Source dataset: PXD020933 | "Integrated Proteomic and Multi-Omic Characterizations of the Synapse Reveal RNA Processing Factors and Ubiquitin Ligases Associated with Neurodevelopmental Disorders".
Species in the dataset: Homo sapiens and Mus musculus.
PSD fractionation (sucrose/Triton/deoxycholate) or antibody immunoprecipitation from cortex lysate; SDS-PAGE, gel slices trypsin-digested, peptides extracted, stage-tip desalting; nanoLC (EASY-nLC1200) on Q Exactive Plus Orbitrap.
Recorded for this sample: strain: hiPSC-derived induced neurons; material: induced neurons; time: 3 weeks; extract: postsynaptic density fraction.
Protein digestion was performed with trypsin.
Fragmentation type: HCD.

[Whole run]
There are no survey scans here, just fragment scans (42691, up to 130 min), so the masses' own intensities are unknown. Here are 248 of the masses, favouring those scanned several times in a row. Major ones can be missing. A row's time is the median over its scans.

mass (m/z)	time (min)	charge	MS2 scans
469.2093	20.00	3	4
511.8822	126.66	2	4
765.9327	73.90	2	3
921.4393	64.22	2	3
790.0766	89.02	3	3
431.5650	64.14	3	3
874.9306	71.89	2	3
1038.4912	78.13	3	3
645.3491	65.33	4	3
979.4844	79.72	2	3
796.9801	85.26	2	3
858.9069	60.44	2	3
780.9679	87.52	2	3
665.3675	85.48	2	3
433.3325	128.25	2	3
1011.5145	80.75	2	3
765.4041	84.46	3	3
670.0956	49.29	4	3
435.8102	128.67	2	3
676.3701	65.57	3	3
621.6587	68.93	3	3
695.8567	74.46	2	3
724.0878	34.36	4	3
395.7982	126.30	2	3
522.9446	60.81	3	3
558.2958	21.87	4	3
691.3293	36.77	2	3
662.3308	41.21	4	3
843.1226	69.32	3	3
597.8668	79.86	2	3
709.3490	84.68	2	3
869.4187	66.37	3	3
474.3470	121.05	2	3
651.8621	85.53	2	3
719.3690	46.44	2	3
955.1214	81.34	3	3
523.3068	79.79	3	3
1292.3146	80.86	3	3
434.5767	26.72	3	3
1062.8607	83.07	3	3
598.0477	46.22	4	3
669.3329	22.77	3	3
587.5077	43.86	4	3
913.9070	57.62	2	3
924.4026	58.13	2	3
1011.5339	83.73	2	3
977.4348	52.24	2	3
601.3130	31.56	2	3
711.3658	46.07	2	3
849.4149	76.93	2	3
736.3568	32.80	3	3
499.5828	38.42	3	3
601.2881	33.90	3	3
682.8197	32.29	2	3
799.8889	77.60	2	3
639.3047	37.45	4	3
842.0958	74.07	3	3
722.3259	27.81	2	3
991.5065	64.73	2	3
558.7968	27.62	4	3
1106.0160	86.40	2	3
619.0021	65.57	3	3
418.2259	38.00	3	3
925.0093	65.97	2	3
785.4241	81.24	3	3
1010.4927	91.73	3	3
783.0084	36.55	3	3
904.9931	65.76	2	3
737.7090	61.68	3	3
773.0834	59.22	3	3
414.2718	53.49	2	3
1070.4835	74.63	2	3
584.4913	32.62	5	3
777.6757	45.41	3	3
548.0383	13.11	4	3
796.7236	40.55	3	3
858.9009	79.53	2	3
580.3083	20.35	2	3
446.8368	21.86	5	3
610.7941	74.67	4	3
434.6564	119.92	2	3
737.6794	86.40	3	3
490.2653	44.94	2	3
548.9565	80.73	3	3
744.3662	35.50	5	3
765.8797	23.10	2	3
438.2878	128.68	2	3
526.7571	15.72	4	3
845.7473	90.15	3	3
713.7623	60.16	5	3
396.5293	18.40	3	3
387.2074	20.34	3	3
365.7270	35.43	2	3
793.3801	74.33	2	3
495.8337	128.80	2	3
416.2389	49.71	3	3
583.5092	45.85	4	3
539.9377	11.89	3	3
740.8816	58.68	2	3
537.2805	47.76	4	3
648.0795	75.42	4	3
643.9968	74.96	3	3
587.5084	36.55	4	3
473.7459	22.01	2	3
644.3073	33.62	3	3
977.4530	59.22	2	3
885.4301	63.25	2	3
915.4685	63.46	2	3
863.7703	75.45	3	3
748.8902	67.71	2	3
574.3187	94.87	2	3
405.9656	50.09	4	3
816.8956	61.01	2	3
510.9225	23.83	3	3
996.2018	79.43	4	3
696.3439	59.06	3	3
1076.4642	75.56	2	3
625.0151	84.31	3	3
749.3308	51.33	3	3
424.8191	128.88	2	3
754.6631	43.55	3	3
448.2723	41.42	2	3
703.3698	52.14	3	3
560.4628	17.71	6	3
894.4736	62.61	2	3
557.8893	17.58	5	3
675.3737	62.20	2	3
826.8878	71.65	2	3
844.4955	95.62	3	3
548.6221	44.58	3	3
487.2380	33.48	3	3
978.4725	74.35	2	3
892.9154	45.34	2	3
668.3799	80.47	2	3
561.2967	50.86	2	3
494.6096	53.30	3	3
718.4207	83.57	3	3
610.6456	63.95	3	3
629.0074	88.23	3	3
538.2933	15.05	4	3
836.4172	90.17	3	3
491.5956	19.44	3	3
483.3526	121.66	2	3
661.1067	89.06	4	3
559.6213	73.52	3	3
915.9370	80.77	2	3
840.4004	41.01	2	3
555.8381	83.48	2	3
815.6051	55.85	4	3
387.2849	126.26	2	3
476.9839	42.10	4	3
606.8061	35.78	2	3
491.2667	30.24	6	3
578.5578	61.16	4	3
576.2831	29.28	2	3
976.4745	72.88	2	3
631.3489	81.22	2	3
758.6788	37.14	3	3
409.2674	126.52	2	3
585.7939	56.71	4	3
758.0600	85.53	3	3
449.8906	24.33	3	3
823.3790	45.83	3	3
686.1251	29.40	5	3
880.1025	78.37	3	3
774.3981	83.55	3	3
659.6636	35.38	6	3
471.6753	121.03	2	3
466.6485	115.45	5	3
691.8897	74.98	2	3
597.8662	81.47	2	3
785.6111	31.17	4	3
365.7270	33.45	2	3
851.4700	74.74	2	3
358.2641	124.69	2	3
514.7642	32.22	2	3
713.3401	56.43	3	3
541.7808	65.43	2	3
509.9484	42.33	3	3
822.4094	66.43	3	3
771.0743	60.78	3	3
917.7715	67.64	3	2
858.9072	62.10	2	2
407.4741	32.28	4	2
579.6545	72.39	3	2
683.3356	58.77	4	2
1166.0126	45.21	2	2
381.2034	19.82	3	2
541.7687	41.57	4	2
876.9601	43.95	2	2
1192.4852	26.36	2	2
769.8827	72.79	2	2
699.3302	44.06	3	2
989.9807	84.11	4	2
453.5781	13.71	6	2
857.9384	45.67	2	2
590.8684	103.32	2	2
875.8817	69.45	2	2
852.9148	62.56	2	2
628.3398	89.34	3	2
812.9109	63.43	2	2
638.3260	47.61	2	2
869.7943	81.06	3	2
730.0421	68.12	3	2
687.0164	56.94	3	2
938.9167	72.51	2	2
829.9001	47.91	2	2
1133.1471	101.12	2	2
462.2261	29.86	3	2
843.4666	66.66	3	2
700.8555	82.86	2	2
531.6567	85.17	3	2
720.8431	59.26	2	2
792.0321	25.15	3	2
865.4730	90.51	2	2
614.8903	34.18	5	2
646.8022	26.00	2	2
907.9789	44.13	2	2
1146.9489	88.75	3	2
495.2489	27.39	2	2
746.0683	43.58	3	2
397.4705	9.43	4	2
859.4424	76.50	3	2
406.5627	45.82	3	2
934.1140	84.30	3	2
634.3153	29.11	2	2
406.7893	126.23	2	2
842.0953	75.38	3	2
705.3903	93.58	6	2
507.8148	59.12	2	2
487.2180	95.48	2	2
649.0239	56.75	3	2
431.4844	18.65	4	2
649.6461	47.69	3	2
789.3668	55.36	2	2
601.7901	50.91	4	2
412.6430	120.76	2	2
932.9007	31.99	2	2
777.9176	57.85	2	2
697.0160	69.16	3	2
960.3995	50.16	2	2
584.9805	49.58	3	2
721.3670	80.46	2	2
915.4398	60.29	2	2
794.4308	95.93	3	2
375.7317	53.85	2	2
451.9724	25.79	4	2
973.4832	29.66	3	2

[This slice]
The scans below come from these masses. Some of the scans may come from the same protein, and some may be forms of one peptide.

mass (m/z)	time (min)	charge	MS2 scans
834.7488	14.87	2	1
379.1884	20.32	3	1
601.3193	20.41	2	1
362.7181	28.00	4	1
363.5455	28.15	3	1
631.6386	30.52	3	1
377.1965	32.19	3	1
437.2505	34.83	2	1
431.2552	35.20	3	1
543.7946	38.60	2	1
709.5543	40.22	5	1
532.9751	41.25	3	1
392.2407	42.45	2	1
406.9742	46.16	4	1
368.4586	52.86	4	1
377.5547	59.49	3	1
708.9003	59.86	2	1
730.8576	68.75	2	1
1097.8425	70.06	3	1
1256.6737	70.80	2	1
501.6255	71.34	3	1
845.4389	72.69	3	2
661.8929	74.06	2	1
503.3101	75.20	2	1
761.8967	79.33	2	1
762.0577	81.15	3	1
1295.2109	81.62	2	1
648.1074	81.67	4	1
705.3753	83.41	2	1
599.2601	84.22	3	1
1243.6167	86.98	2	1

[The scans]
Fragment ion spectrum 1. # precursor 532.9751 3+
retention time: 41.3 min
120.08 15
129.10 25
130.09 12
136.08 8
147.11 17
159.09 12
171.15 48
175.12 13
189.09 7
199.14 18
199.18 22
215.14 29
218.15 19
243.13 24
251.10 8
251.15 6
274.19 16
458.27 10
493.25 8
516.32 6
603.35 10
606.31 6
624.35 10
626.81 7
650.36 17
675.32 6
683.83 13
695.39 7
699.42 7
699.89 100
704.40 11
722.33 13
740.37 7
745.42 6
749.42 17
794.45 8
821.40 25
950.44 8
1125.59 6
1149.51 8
Assigned peaks: y1 (175.12), y2 (274.19), y5 (603.35), y6 (704.40), y12++ (650.36), y13++ (699.89), y14++ (749.42), b2 (199.14), b8 (794.45), a2 (171.15), int. TS (189.09), int. IE-CO (215.14), int. IE (243.13)
Rank 1: VVVGREPGVTSIEVR [99%]

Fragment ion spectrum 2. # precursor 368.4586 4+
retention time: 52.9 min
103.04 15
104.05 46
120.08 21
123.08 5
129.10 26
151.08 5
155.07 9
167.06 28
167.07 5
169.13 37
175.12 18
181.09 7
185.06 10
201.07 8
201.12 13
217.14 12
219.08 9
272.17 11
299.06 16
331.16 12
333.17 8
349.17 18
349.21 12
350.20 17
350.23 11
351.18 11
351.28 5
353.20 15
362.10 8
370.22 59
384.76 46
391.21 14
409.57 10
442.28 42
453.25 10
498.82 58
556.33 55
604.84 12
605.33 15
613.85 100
Assigned peaks: y1 (175.12), y2 (272.17), y6++ (384.76), y7++ (442.28), y8++ (498.82), y9++ (556.33), y10++ (613.85), y10+++ (409.57), y11+++ (453.25), y10-H2O++ (604.84), y10-NH3++ (605.33), a2 (217.14), int. MDD (362.10), Imm-M (104.05)
Rank 1: LMDDLDKVLRPR [99%]

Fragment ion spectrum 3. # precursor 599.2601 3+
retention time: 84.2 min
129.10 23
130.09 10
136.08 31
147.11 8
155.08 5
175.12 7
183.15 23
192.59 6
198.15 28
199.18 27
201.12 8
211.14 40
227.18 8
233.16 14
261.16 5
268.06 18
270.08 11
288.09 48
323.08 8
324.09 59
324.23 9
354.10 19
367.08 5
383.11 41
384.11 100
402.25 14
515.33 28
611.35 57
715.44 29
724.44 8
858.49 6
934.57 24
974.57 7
Assigned peaks: -
Rank 1: no confident match

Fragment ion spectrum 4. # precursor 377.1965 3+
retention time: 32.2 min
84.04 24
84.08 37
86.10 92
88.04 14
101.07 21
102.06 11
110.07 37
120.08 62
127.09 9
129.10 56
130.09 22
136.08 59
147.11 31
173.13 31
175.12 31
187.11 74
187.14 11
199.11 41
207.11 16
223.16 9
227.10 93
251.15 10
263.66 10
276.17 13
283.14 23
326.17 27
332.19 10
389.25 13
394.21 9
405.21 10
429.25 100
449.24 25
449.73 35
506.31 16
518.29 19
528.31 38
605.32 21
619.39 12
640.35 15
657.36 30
Assigned peaks: y1 (175.12), y2 (276.17), y3 (389.25), y4++ (263.66), y5 (640.35), y6++ (394.21), y7-H2O++ (449.24), y7-NH3++ (449.73), a1 (88.04), a2 (187.11), Imm-Q-NH3 (84.04), Imm-L/I (86.10), Imm-Q (101.07), Imm-H (110.07), Imm-F (120.08)
Rank 1: DVQFNHLTR [99%]

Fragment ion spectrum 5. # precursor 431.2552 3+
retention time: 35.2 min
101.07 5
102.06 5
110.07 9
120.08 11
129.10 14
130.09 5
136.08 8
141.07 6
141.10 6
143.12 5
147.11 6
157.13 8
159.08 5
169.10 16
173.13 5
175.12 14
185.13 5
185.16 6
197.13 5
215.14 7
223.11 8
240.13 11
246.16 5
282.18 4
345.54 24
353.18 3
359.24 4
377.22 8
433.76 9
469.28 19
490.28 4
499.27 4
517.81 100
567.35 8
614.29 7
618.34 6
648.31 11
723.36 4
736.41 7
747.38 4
Assigned peaks: y1 (175.12), y6++ (377.22), y7++ (433.76), y8++ (469.28), y9++ (517.81), y9+++ (345.54), y10++ (567.35), b2 (159.08), y6-NH3 (736.41), b2-H2O (141.07), b3-H2O (240.13), int. PA-CO (141.10), int. AL-CO (157.13), int. PA (169.10), int. AL (185.13), int. VP (197.13), int. PAL (282.18), Imm-E (102.06)
Rank 1: GTVPALPERPVR [99%]

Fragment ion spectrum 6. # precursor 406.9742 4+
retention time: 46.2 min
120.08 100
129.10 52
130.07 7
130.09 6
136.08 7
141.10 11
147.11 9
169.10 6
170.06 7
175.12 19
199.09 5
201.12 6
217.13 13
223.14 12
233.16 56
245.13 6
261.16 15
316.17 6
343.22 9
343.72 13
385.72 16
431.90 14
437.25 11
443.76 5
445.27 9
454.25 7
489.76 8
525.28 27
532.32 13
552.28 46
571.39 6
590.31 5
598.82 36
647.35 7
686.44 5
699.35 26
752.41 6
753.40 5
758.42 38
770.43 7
Assigned peaks: y1 (175.12), y3+++ (130.09), y4 (445.27), y4++ (223.14), y7 (770.43), y7++ (385.72), y8++ (454.25), y9++ (489.76), y10++ (525.28), y11++ (598.82), y12+++ (431.90), b2 (261.16), y7-H2O (752.41), y7-NH3 (753.40), y11-NH3++ (590.31), a2 (233.16), int. AP-CO (141.10), int. AP (169.10), int. PF-CO (217.13), int. PF (245.13), int. APF (316.17), Imm-F (120.08)
Rank 1: FLAPFAAHPLDGGRR [99%]

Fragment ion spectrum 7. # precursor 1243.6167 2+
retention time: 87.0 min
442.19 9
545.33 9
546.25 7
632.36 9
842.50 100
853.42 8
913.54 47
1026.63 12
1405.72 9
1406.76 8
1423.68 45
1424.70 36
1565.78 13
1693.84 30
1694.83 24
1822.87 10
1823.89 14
Assigned peaks: y5 (545.33), y6 (632.36), y8 (842.50), y9 (913.54), y10 (1026.63), y14 (1565.78), y16 (1693.84), y17 (1822.87)
Rank 1: FVSSELEGAC(cam)SEYLAPLSAVDLK with an M+1 precursor [90%]

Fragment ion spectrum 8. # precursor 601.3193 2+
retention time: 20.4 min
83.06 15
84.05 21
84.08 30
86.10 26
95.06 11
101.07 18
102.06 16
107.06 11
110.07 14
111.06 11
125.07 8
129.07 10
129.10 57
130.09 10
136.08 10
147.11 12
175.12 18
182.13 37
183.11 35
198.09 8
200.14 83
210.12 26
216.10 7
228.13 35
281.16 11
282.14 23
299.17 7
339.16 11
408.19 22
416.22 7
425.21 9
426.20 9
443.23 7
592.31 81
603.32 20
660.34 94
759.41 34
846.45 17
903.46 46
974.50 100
Assigned peaks: y1 (175.12), y6 (603.32), y7 (660.34), y8 (759.41), y9 (846.45), y10 (903.46), y11 (974.50), b2 (228.13), b3 (299.17), b5 (443.23), b2-H2O (210.12), b3-H2O (281.16), b3-NH3 (282.14), b4-NH3 (339.16), b5-H2O (425.21), b5-NH3 (426.20), a1 (101.07), a2 (200.14), precursor-H2O++ (592.31), int. AG (129.07), int. NT-H2O (198.09), int. NT (216.10), Imm-Q-NH3 (84.05)
Rank 1: QVAGSVGGNTGVR [99%]

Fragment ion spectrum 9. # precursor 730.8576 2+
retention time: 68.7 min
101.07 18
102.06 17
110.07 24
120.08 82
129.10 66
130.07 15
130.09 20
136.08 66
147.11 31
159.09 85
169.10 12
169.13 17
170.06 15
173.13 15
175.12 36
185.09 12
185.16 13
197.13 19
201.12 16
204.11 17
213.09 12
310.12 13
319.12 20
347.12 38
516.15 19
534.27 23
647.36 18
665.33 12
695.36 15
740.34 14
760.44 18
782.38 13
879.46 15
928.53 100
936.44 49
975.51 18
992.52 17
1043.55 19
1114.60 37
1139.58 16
Assigned peaks: y1 (147.11), y4 (534.27), y5 (647.36), y6 (760.44), y8 (928.53), y9 (1043.55), y10 (1114.60), b2 (347.12), y1-H2O (129.10), y1-NH3 (130.09), a2 (319.12), Imm-W (159.09)
Rank 1: WC(cam)ADPALLNC(cam)LK [99%]
Further peaks fit a co-eluting peptide: RPTPQDSPIFLPVDDTSFR (3+), giving y1 (175.12), b7 (782.38), y8 (936.44), b9 (992.52), b10 (1139.58)

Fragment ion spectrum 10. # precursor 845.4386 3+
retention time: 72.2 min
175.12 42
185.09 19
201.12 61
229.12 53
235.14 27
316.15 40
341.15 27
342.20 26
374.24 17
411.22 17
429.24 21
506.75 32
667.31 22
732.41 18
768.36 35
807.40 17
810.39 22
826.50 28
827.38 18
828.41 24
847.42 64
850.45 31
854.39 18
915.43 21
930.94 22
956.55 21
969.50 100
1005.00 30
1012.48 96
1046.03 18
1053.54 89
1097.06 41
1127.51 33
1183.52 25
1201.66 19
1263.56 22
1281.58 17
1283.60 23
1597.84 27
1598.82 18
Assigned peaks: y3 (374.24), y7 (826.50), y13 (1597.84), y16++ (969.50), y17++ (1005.00), y18++ (1053.54), y19++ (1097.06), b2 (229.12), b3 (342.20), b4 (429.24), b4-H2O (411.22), a2 (201.12), int. DIS (316.15), int. PEN (341.15)
Rank 1: IDISPAPENPHYC(cam)LTPELLQVK [90%]

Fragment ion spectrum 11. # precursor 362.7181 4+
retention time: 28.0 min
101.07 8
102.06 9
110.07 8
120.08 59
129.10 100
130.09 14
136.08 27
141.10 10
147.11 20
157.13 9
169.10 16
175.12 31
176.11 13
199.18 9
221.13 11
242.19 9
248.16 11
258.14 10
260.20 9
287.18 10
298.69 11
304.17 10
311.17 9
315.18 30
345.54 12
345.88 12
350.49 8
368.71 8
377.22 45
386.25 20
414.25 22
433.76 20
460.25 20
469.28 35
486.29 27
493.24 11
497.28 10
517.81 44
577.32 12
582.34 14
Relative to scan 5, this peptide measures about 156.10 Da heavier. The peaks in common include that scan's y1, y6++, y7++, y8++, y9++ and y9+++. Shifted by that mass: that scan's b2 to 315.18 (b3 here).
Assigned peaks: y1 (175.12), y6++ (377.22), y7++ (433.76), y8++ (469.28), y9++ (517.81), y9+++ (345.54), b3 (315.18), b4 (414.25), b6 (582.34), y6-NH3++ (368.71), a3 (287.18), a4 (386.25), int. GTV (258.14), Imm-E (102.06), y9+++ M+1 (345.88)
Rank 1: RGTVPALPERPVR [99%]

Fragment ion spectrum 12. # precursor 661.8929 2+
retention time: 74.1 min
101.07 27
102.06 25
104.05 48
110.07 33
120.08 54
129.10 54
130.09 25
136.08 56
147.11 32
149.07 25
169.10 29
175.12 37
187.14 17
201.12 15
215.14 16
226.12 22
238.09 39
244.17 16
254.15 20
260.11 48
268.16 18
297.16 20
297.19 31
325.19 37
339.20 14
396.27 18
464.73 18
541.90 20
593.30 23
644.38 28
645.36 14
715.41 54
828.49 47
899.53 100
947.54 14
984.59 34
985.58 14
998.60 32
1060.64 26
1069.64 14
Assigned peaks: y1 (175.12), y7 (715.41), y8 (828.49), y9 (899.53), y10 (998.60), y11 (1069.64), b3 (254.15), b4 (325.19), a2 (129.10), a4 (297.19), int. GPA (226.12), int. PAV (268.16), int. PAVA (339.20), Imm-E (102.06)
Rank 1: VGPAVALAVEALGR [99%]

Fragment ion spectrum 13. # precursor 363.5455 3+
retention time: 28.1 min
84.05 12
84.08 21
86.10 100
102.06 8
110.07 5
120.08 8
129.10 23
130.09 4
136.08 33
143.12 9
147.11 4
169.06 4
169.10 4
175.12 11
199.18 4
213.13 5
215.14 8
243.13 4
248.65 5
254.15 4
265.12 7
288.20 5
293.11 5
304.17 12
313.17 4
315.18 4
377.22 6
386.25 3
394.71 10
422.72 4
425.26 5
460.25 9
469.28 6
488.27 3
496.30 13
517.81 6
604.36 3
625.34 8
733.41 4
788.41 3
Assigned peaks: y1 (147.11), y5 (604.36), y6 (733.41), y8++ (488.27), y1-H2O (129.10), y1-NH3 (130.09), y7-H2O++ (422.72), a2 (199.18), Imm-E-H2O (84.05), Imm-K-NH3 (84.08), Imm-L/I (86.10), Imm-E (102.06)
Rank 1: ILEEIEKSK [99%]
Further peaks fit a co-eluting peptide: EGIYEAHIR (3+), giving y1 (175.12), y2 (288.20), y3 (425.26), y4 (496.30), y5 (625.34), y6 (788.41)

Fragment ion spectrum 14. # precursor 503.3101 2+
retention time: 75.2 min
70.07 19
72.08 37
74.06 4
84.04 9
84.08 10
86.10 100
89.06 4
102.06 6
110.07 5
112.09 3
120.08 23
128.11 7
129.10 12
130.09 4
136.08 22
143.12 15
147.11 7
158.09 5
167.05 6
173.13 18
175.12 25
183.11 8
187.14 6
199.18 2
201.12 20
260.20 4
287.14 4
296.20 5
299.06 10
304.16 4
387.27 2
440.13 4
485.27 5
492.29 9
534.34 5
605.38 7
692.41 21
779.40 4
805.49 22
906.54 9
Assigned peaks: y1 (175.12), y4 (492.29), y5 (605.38), y6 (692.41), y7 (805.49), y8 (906.54), b2 (201.12), y1-NH3 (158.09), b2-H2O (183.11), b3-H2O (296.20), a2 (173.13), Imm-V (72.08), Imm-T (74.06), Imm-L/I (86.10), Imm-R-NH3 (112.09), Imm-F (120.08)
Rank 1: VTLSLFGLR [99%]

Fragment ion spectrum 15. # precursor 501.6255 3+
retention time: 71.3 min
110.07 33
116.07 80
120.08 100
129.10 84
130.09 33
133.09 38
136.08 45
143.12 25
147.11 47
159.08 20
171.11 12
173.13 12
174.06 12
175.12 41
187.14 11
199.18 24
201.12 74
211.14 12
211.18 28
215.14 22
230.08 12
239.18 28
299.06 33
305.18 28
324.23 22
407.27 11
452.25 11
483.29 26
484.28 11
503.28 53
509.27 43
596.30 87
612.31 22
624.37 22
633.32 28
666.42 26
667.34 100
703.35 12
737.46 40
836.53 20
Assigned peaks: y1 (147.11), y3 (305.18), y4 (452.25), y5 (509.27), y6 (596.30), y7 (667.34), b2 (211.14), b3 (324.23), b7 (666.42), b8 (737.46), b9 (836.53), y1-H2O (129.10), y1-NH3 (130.09), y2-NH3 (201.12), int. AV-CO (143.12), int. AS (159.08), int. AV (171.11), int. LT-CO (187.14), int. LT (215.14), Imm-F (120.08)
Rank 1: LPLLTAGAVASGFSAK [99%]

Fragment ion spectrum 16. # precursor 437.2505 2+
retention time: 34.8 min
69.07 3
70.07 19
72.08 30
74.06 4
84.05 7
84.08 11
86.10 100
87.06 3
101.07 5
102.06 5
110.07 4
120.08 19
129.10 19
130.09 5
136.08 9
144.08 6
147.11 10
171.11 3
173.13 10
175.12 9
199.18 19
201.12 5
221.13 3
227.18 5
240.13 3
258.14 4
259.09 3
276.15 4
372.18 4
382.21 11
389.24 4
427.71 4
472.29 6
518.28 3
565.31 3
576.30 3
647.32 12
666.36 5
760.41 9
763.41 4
Assigned peaks: y1 (147.11), y2 (276.15), y3 (389.24), y4 (518.28), y5 (647.32), y6 (760.41), b2 (227.18), y1-H2O (129.10), y1-NH3 (130.09), y2-H2O (258.14), a2 (199.18), int. EE (259.09), int. LEE (372.18), Imm-E-H2O (84.05), Imm-K-NH3 (84.08), Imm-L/I (86.10), Imm-E (102.06)
Rank 1: ILEEIEK [50%]; ILEELEK [50%]
The I/L forms fit the peaks equally well.

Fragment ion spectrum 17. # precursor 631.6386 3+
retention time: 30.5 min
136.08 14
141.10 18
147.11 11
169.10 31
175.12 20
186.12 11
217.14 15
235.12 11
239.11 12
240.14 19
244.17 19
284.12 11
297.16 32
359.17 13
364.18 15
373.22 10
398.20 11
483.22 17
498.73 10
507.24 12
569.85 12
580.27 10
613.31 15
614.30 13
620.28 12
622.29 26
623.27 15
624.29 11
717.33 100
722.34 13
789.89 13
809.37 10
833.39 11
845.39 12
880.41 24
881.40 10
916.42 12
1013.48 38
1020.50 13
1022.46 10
Assigned peaks: y1 (175.12), y3 (373.22), y5 (620.28), y6 (717.33), y6++ (359.17), y7 (845.39), y8 (916.42), y9 (1013.48), y9++ (507.24), b5 (398.20), b10 (809.37), b11 (880.41), y9-NH3++ (498.73), int. PA-CO (141.10), int. PA (169.10), int. PAA (240.14), int. PAD (284.12), int. PAQ (297.16), int. PADGAA (483.22)
Rank 1: ASPAAPADGAAPAQPSC(cam)PTR [90%]

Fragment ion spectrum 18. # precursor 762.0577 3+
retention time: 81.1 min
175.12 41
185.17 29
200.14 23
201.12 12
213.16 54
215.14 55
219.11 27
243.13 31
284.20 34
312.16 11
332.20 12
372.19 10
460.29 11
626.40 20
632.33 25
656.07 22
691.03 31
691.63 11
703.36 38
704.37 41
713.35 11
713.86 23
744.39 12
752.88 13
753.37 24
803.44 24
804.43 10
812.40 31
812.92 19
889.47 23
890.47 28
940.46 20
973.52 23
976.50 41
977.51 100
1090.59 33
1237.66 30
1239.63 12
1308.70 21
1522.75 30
Assigned peaks: y1 (175.12), y6 (626.40), y12 (1239.63), y13++ (713.35), y14 (1522.75), y15++ (812.40), b2 (243.13), y14-H2O++ (752.88), y14-NH3++ (753.37), b3-H2O (372.19), b7-H2O (744.39), a2 (215.14), int. LFA (332.20)
Rank 1: ELFASLTPWAC(cam)GSHTPLLAGR [90%]

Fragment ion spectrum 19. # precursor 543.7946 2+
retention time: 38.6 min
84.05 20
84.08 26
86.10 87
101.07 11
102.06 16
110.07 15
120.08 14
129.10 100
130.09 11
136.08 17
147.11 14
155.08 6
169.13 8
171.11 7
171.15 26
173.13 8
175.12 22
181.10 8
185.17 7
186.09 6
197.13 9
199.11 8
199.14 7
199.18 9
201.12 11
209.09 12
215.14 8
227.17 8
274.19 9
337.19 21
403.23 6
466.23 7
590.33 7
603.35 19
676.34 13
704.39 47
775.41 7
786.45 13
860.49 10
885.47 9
Against scan 1, the neutral mass is about 510.33 Da lighter. The peaks in common include scan 1's y1, y2, y5 and y6.
Assigned peaks: y1 (175.12), y2 (274.19), y3 (403.23), y5 (603.35), y6 (704.39), y8 (860.49), b2-H2O (209.09), b5-H2O (466.23), a1 (102.06), a2 (199.11), Imm-E-H2O (84.05), Imm-L/I (86.10)
Rank 1: EPGVTSIEVR [99%]

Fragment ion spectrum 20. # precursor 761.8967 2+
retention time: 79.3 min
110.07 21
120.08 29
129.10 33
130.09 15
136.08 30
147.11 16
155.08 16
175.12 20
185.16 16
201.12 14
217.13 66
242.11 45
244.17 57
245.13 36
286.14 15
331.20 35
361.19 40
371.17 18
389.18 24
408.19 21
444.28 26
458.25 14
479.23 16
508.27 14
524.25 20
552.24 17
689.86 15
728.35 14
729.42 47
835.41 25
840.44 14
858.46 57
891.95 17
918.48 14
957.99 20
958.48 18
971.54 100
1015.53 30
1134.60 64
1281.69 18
Assigned peaks: y1 (147.11), y2 (244.17), y3 (331.20), y4 (444.28), y7 (729.42), y8 (858.46), y9 (971.54), y10 (1134.60), y11 (1281.69), y12++ (689.86), b3 (242.11), b4 (389.18), b5 (552.24), y1-H2O (129.10), y1-NH3 (130.09), y8-H2O (840.44), b4-H2O (371.17), a4 (361.19), a5 (524.25), int. GP (155.08), int. LS (201.12), int. PF-CO (217.13), int. PF (245.13), int. GLD (286.14), int. PFY (408.19), Imm-F (120.08), Imm-Y (136.08)
Rank 1: SGPFYLEGLDLSPK [99%]

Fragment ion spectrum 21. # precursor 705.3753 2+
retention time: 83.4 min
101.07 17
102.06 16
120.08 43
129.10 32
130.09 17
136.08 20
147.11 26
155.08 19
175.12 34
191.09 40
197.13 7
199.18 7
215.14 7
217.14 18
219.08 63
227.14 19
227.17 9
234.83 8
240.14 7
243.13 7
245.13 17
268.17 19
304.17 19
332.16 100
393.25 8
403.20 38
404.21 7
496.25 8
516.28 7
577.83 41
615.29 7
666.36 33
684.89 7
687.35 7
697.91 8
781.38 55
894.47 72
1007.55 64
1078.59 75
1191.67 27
Assigned peaks: y1 (175.12), y4 (496.25), y6 (666.36), y7 (781.38), y8 (894.47), y9 (1007.55), y10 (1078.59), y11 (1191.67), b2 (219.08), b3 (332.16), b4 (403.20), b5 (516.28), b2-CH4SO (155.08), b3-CH4SO (268.17), a2 (191.09), a3 (304.17), int. LL-CO (199.18), int. LL (227.17), Imm-F (120.08)
Rank 1: M(ox)ALALLDAVSSFR [99%]

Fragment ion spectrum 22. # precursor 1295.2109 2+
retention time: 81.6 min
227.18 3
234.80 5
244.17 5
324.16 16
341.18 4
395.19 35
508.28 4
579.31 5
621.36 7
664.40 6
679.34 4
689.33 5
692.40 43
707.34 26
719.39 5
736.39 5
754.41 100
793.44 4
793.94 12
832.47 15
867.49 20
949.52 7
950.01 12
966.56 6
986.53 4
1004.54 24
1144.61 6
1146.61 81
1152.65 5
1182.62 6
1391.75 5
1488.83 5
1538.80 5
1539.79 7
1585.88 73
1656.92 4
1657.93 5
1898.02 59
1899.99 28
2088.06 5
Assigned peaks: y2 (244.17), y8 (754.41), y9 (867.49), y10 (966.56), y11 (1152.65), y14 (1391.75), y15 (1488.83), y16 (1585.88), y16++ (793.44), y17 (1656.92), y20 (1898.02), y20++ (949.52), y24++ (1146.61), b2 (227.18), b6 (621.36), b7 (692.40), b11 (1004.54), y8-H2O (736.39), b11-H2O (986.53), a7 (664.40), int. PPE (324.16), int. APPE (395.19), y20++ M+1 (950.01), y17 M+1 (1657.93)
Rank 1: LLAPPEAPGSAPPPAAWVIPGPTTGPK [99%]

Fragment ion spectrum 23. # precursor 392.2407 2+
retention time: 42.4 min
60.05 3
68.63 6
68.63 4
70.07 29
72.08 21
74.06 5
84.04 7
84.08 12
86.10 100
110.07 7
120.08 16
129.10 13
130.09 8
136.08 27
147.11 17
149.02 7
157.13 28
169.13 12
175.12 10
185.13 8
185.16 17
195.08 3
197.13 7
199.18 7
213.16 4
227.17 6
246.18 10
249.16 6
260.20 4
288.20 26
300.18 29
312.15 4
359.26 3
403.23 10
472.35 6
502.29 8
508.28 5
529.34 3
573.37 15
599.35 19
Assigned peaks: y1 (175.12), y2 (288.20), y3 (403.23), y5 (599.35), y5++ (300.18), b2 (185.13), a2 (157.13), int. PV-CO (169.13), int. PV (197.13), int. PVD (312.15), Imm-P (70.07), Imm-V (72.08), Imm-L/I (86.10)
Rank 1: ALPVDLR [90%]

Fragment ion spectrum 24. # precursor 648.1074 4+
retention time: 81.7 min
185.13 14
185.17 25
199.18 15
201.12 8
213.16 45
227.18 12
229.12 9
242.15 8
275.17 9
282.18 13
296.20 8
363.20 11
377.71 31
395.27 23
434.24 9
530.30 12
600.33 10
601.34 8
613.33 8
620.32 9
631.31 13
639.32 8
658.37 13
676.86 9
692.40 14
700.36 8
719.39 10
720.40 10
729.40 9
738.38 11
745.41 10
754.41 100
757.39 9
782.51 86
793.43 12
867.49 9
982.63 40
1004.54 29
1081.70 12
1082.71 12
The same neutral mass as scan 22, at another charge and at about the same time. Recurring here: scan 22's b2, b7, b11, y8, y9 and y16++.
Assigned peaks: y6 (600.33), y8 (754.41), y8++ (377.71), y9 (867.49), y16++ (793.43), b2 (227.18), b4 (395.27), b7 (692.40), b11 (1004.54), a2 (199.18), int. LAP (282.18), int. APPP (363.20), int. PPPAA (434.24), int. PPPAAW (620.32)
Rank 1: LLAPPEAPGSAPPPAAWVIPGPTTGPK [90%]

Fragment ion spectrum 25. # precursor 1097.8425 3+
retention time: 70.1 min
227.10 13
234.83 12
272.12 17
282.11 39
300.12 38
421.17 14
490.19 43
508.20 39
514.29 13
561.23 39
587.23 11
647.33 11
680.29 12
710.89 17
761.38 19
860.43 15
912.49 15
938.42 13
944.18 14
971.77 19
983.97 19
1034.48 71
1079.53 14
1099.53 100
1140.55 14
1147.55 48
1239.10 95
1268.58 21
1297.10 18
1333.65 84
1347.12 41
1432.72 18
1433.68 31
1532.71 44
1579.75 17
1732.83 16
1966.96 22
Assigned peaks: y6 (761.38), y9 (1034.48), y10 (1147.55), y11 (1333.65), y12 (1432.72), y14 (1732.83), y16 (1966.96), y16++ (983.97), y21++ (1239.10), y23++ (1347.12), b2 (227.10), b4-H2O (421.17), b5-H2O (508.20), b7-H2O (680.29), int. PDS-H2O (282.11), int. PDS (300.12), int. PDSATD (587.23)
Rank 1: EPPDSATDPTSPQPHNWVWLGTDQEELSR with an M+2 precursor [90%]

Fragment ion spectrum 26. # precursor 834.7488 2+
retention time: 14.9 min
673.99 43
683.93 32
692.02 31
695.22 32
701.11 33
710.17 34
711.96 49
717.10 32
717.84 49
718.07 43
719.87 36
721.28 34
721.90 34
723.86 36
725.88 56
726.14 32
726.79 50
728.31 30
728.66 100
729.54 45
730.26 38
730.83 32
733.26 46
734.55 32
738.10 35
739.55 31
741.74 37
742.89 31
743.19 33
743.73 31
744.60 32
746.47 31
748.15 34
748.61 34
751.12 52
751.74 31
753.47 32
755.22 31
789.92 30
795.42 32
Assigned peaks: -
Rank 1: no confident match

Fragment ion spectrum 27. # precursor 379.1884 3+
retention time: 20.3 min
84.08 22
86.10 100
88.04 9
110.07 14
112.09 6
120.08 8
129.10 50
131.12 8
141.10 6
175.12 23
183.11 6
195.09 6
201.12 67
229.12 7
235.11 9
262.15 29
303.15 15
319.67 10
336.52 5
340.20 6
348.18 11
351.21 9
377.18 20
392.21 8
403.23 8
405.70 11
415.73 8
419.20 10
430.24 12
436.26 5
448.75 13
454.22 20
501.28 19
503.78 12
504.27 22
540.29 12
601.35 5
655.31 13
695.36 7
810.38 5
Assigned peaks: y1 (175.12), y4 (430.24), y5 (501.28), y6++ (319.67), y7 (695.36), y7++ (348.18), y8 (810.38), y8++ (405.70), y9++ (454.22), y9+++ (303.15), b2 (229.12), a1 (88.04), a2 (201.12), int. GH (195.09), Imm-L/I (86.10), Imm-H (110.07), Imm-R-NH3 (112.09)
Rank 1: DLPDGHAASPR [99%]

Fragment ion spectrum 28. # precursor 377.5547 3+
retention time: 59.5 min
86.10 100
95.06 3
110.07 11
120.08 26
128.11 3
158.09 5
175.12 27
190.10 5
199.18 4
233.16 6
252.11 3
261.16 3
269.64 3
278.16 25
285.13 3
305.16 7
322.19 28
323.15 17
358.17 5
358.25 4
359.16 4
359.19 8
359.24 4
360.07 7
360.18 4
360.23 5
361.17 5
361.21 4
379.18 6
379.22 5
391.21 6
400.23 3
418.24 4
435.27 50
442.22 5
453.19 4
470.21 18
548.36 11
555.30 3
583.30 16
Assigned peaks: y1 (175.12), y2 (322.19), y3 (435.27), y4 (548.36), b3 (323.15), b4 (470.21), b5 (583.30), y2-NH3 (305.16), y3-NH3 (418.24), b4-NH3 (453.19), a2 (158.09), a4 (442.22), a5 (555.30), int. FL-CO (233.16), int. NH (252.11), int. FL (261.16), int. HF (285.13), Imm-L/I (86.10), Imm-H (110.07), Imm-F (120.08)
Rank 1: ANHFLILFR [99%]

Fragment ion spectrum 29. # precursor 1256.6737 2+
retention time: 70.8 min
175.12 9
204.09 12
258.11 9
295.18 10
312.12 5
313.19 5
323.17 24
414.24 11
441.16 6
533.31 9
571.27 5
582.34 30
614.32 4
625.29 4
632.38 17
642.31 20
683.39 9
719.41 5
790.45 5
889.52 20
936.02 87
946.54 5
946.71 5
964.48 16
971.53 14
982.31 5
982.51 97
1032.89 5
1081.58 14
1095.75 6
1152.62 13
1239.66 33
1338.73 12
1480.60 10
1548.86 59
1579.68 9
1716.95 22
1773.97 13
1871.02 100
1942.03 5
Assigned peaks: y1 (175.12), y4 (414.24), y6 (582.34), y7 (683.39), y10 (982.51), y11 (1081.58), y12 (1152.62), y13 (1239.66), y14 (1338.73), y16 (1548.86), y18 (1716.95), y19 (1773.97), y20 (1871.02), y20++ (936.02), y21 (1942.03), y21++ (971.53), b3 (313.19), b5 (571.27), b6 (642.31), b10 (964.48), b3-H2O (295.18), b6-NH3 (625.29), a6 (614.32), int. QE (258.11), int. APGP (323.17), int. PGPAPL (533.31)
Rank 1: LAQEEAPGPAPLVSAVPMATPAPAAR [99%]

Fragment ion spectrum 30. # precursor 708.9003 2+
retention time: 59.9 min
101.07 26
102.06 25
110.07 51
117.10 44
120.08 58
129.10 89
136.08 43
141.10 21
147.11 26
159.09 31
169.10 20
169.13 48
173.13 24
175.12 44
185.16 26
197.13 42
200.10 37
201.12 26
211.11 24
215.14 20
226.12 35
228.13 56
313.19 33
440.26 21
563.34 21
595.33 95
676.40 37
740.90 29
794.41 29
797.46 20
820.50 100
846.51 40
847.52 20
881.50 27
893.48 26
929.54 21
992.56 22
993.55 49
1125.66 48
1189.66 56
Assigned peaks: y1 (175.12), y6 (676.40), y8 (846.51), y9 (993.55), y11 (1189.66), y11++ (595.33), b2 (228.13), y9-CH4SO (929.54), y11-CH4SO (1125.66), y11-CH4SO++ (563.34), b2-NH3 (211.11), Imm-Q (101.07)
Rank 1: VQPVM(ox)GISLTLSR [90%]

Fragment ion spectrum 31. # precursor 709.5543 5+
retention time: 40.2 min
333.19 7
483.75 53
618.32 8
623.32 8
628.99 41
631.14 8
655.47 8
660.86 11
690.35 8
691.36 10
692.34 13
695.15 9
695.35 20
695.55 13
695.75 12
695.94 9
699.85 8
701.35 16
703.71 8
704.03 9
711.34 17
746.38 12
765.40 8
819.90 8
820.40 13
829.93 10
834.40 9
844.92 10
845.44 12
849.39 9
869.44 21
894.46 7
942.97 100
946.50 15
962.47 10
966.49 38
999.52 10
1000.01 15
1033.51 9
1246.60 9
Assigned peaks: y7 (701.35), y9 (869.44), y10 (966.49), y10++ (483.75), y15-NH3++ (711.34)
Rank 1: APVYM(ox)PHPETPSKPSPC(cam)LVGEASKPPAPSEGSPK with an M+1 precursor [60%]

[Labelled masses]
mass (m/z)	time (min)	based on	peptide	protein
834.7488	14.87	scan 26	unknown	-
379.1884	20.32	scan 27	DLPDGHAASPR	CAMSAP3
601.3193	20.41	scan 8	QVAGSVGGNTGVR	TMEM132A
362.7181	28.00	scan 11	RGTVPALPERPVR	CAMSAP3
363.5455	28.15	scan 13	ILEEIEKSK	CAMSAP3
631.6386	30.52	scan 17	ASPAAPADGAAPAQPSC(cam)PTR	a variant or close relative of CAMSAP3
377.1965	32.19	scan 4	DVQFNHLTR	NPR2
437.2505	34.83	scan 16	ILEEIEK (I or L uncertain)	CAMSAP3 (or a close relative)
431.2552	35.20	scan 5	GTVPALPERPVR	CAMSAP3
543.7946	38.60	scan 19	EPGVTSIEVR	TMEM132A
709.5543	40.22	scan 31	APVYM(ox)PHPETPSKPSPC(cam)LVGEASKPPAPSEGSPK with an M+1 precursor (uncertain)	CAMSAP3, if the peptide is right
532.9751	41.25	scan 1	VVVGREPGVTSIEVR	TMEM132A
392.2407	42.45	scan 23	ALPVDLR	NPR2 (or a close relative)
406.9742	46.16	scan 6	FLAPFAAHPLDGGRR	TMEM132A
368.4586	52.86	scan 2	LMDDLDKVLRPR	CAMSAP3
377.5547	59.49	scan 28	ANHFLILFR	CAMSAP3
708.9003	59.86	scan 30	VQPVM(ox)GISLTLSR	TMEM132A
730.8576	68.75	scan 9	WC(cam)ADPALLNC(cam)LK	UBR1
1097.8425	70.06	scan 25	EPPDSATDPTSPQPHNWVWLGTDQEELSR with an M+2 precursor	TMEM132A
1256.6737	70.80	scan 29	LAQEEAPGPAPLVSAVPMATPAPAAR	CAMSAP3
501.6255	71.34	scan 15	LPLLTAGAVASGFSAK	NPR2
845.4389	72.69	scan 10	IDISPAPENPHYC(cam)LTPELLQVK	DOCK7
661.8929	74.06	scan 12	VGPAVALAVEALGR	NPR2
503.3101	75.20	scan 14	VTLSLFGLR	GMIP
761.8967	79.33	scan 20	SGPFYLEGLDLSPK	NPR2
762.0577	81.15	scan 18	ELFASLTPWAC(cam)GSHTPLLAGR	TBC1D9B
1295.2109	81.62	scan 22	LLAPPEAPGSAPPPAAWVIPGPTTGPK	CAMSAP3
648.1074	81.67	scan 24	LLAPPEAPGSAPPPAAWVIPGPTTGPK	CAMSAP3
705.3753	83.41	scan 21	M(ox)ALALLDAVSSFR	NPR2
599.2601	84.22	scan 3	unknown	-
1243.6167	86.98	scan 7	FVSSELEGAC(cam)SEYLAPLSAVDLK with an M+1 precursor	NPR2

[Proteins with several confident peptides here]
- Scans 1, 6, 8, 19, 25 and 30: 6 peptides of Transmembrane protein 132A (TMEM132A, Q24JP5). These scans cover residues 550-564, 600-614, 641-653, 796-808 and 879-907 of its 1023 residues.
- Scans 2, 5, 11, 13, 16, 17, 22, 24, 27, 28 and 29: 10 peptides of Calmodulin-regulated spectrin-associated protein 3 (CAMSAP3, Q9P1Y5) or of its close relatives. Scan 31 may belong here too.
- Scans 4, 7, 12, 15, 20, 21 and 23: 7 peptides of Atrial natriuretic peptide receptor 2 (NPR2, P20594). These scans cover residues 45-88, 117-132, 573-581, 721-734 and 933-945 of its 1047 residues. 1 of the peptides could also come from a close relative.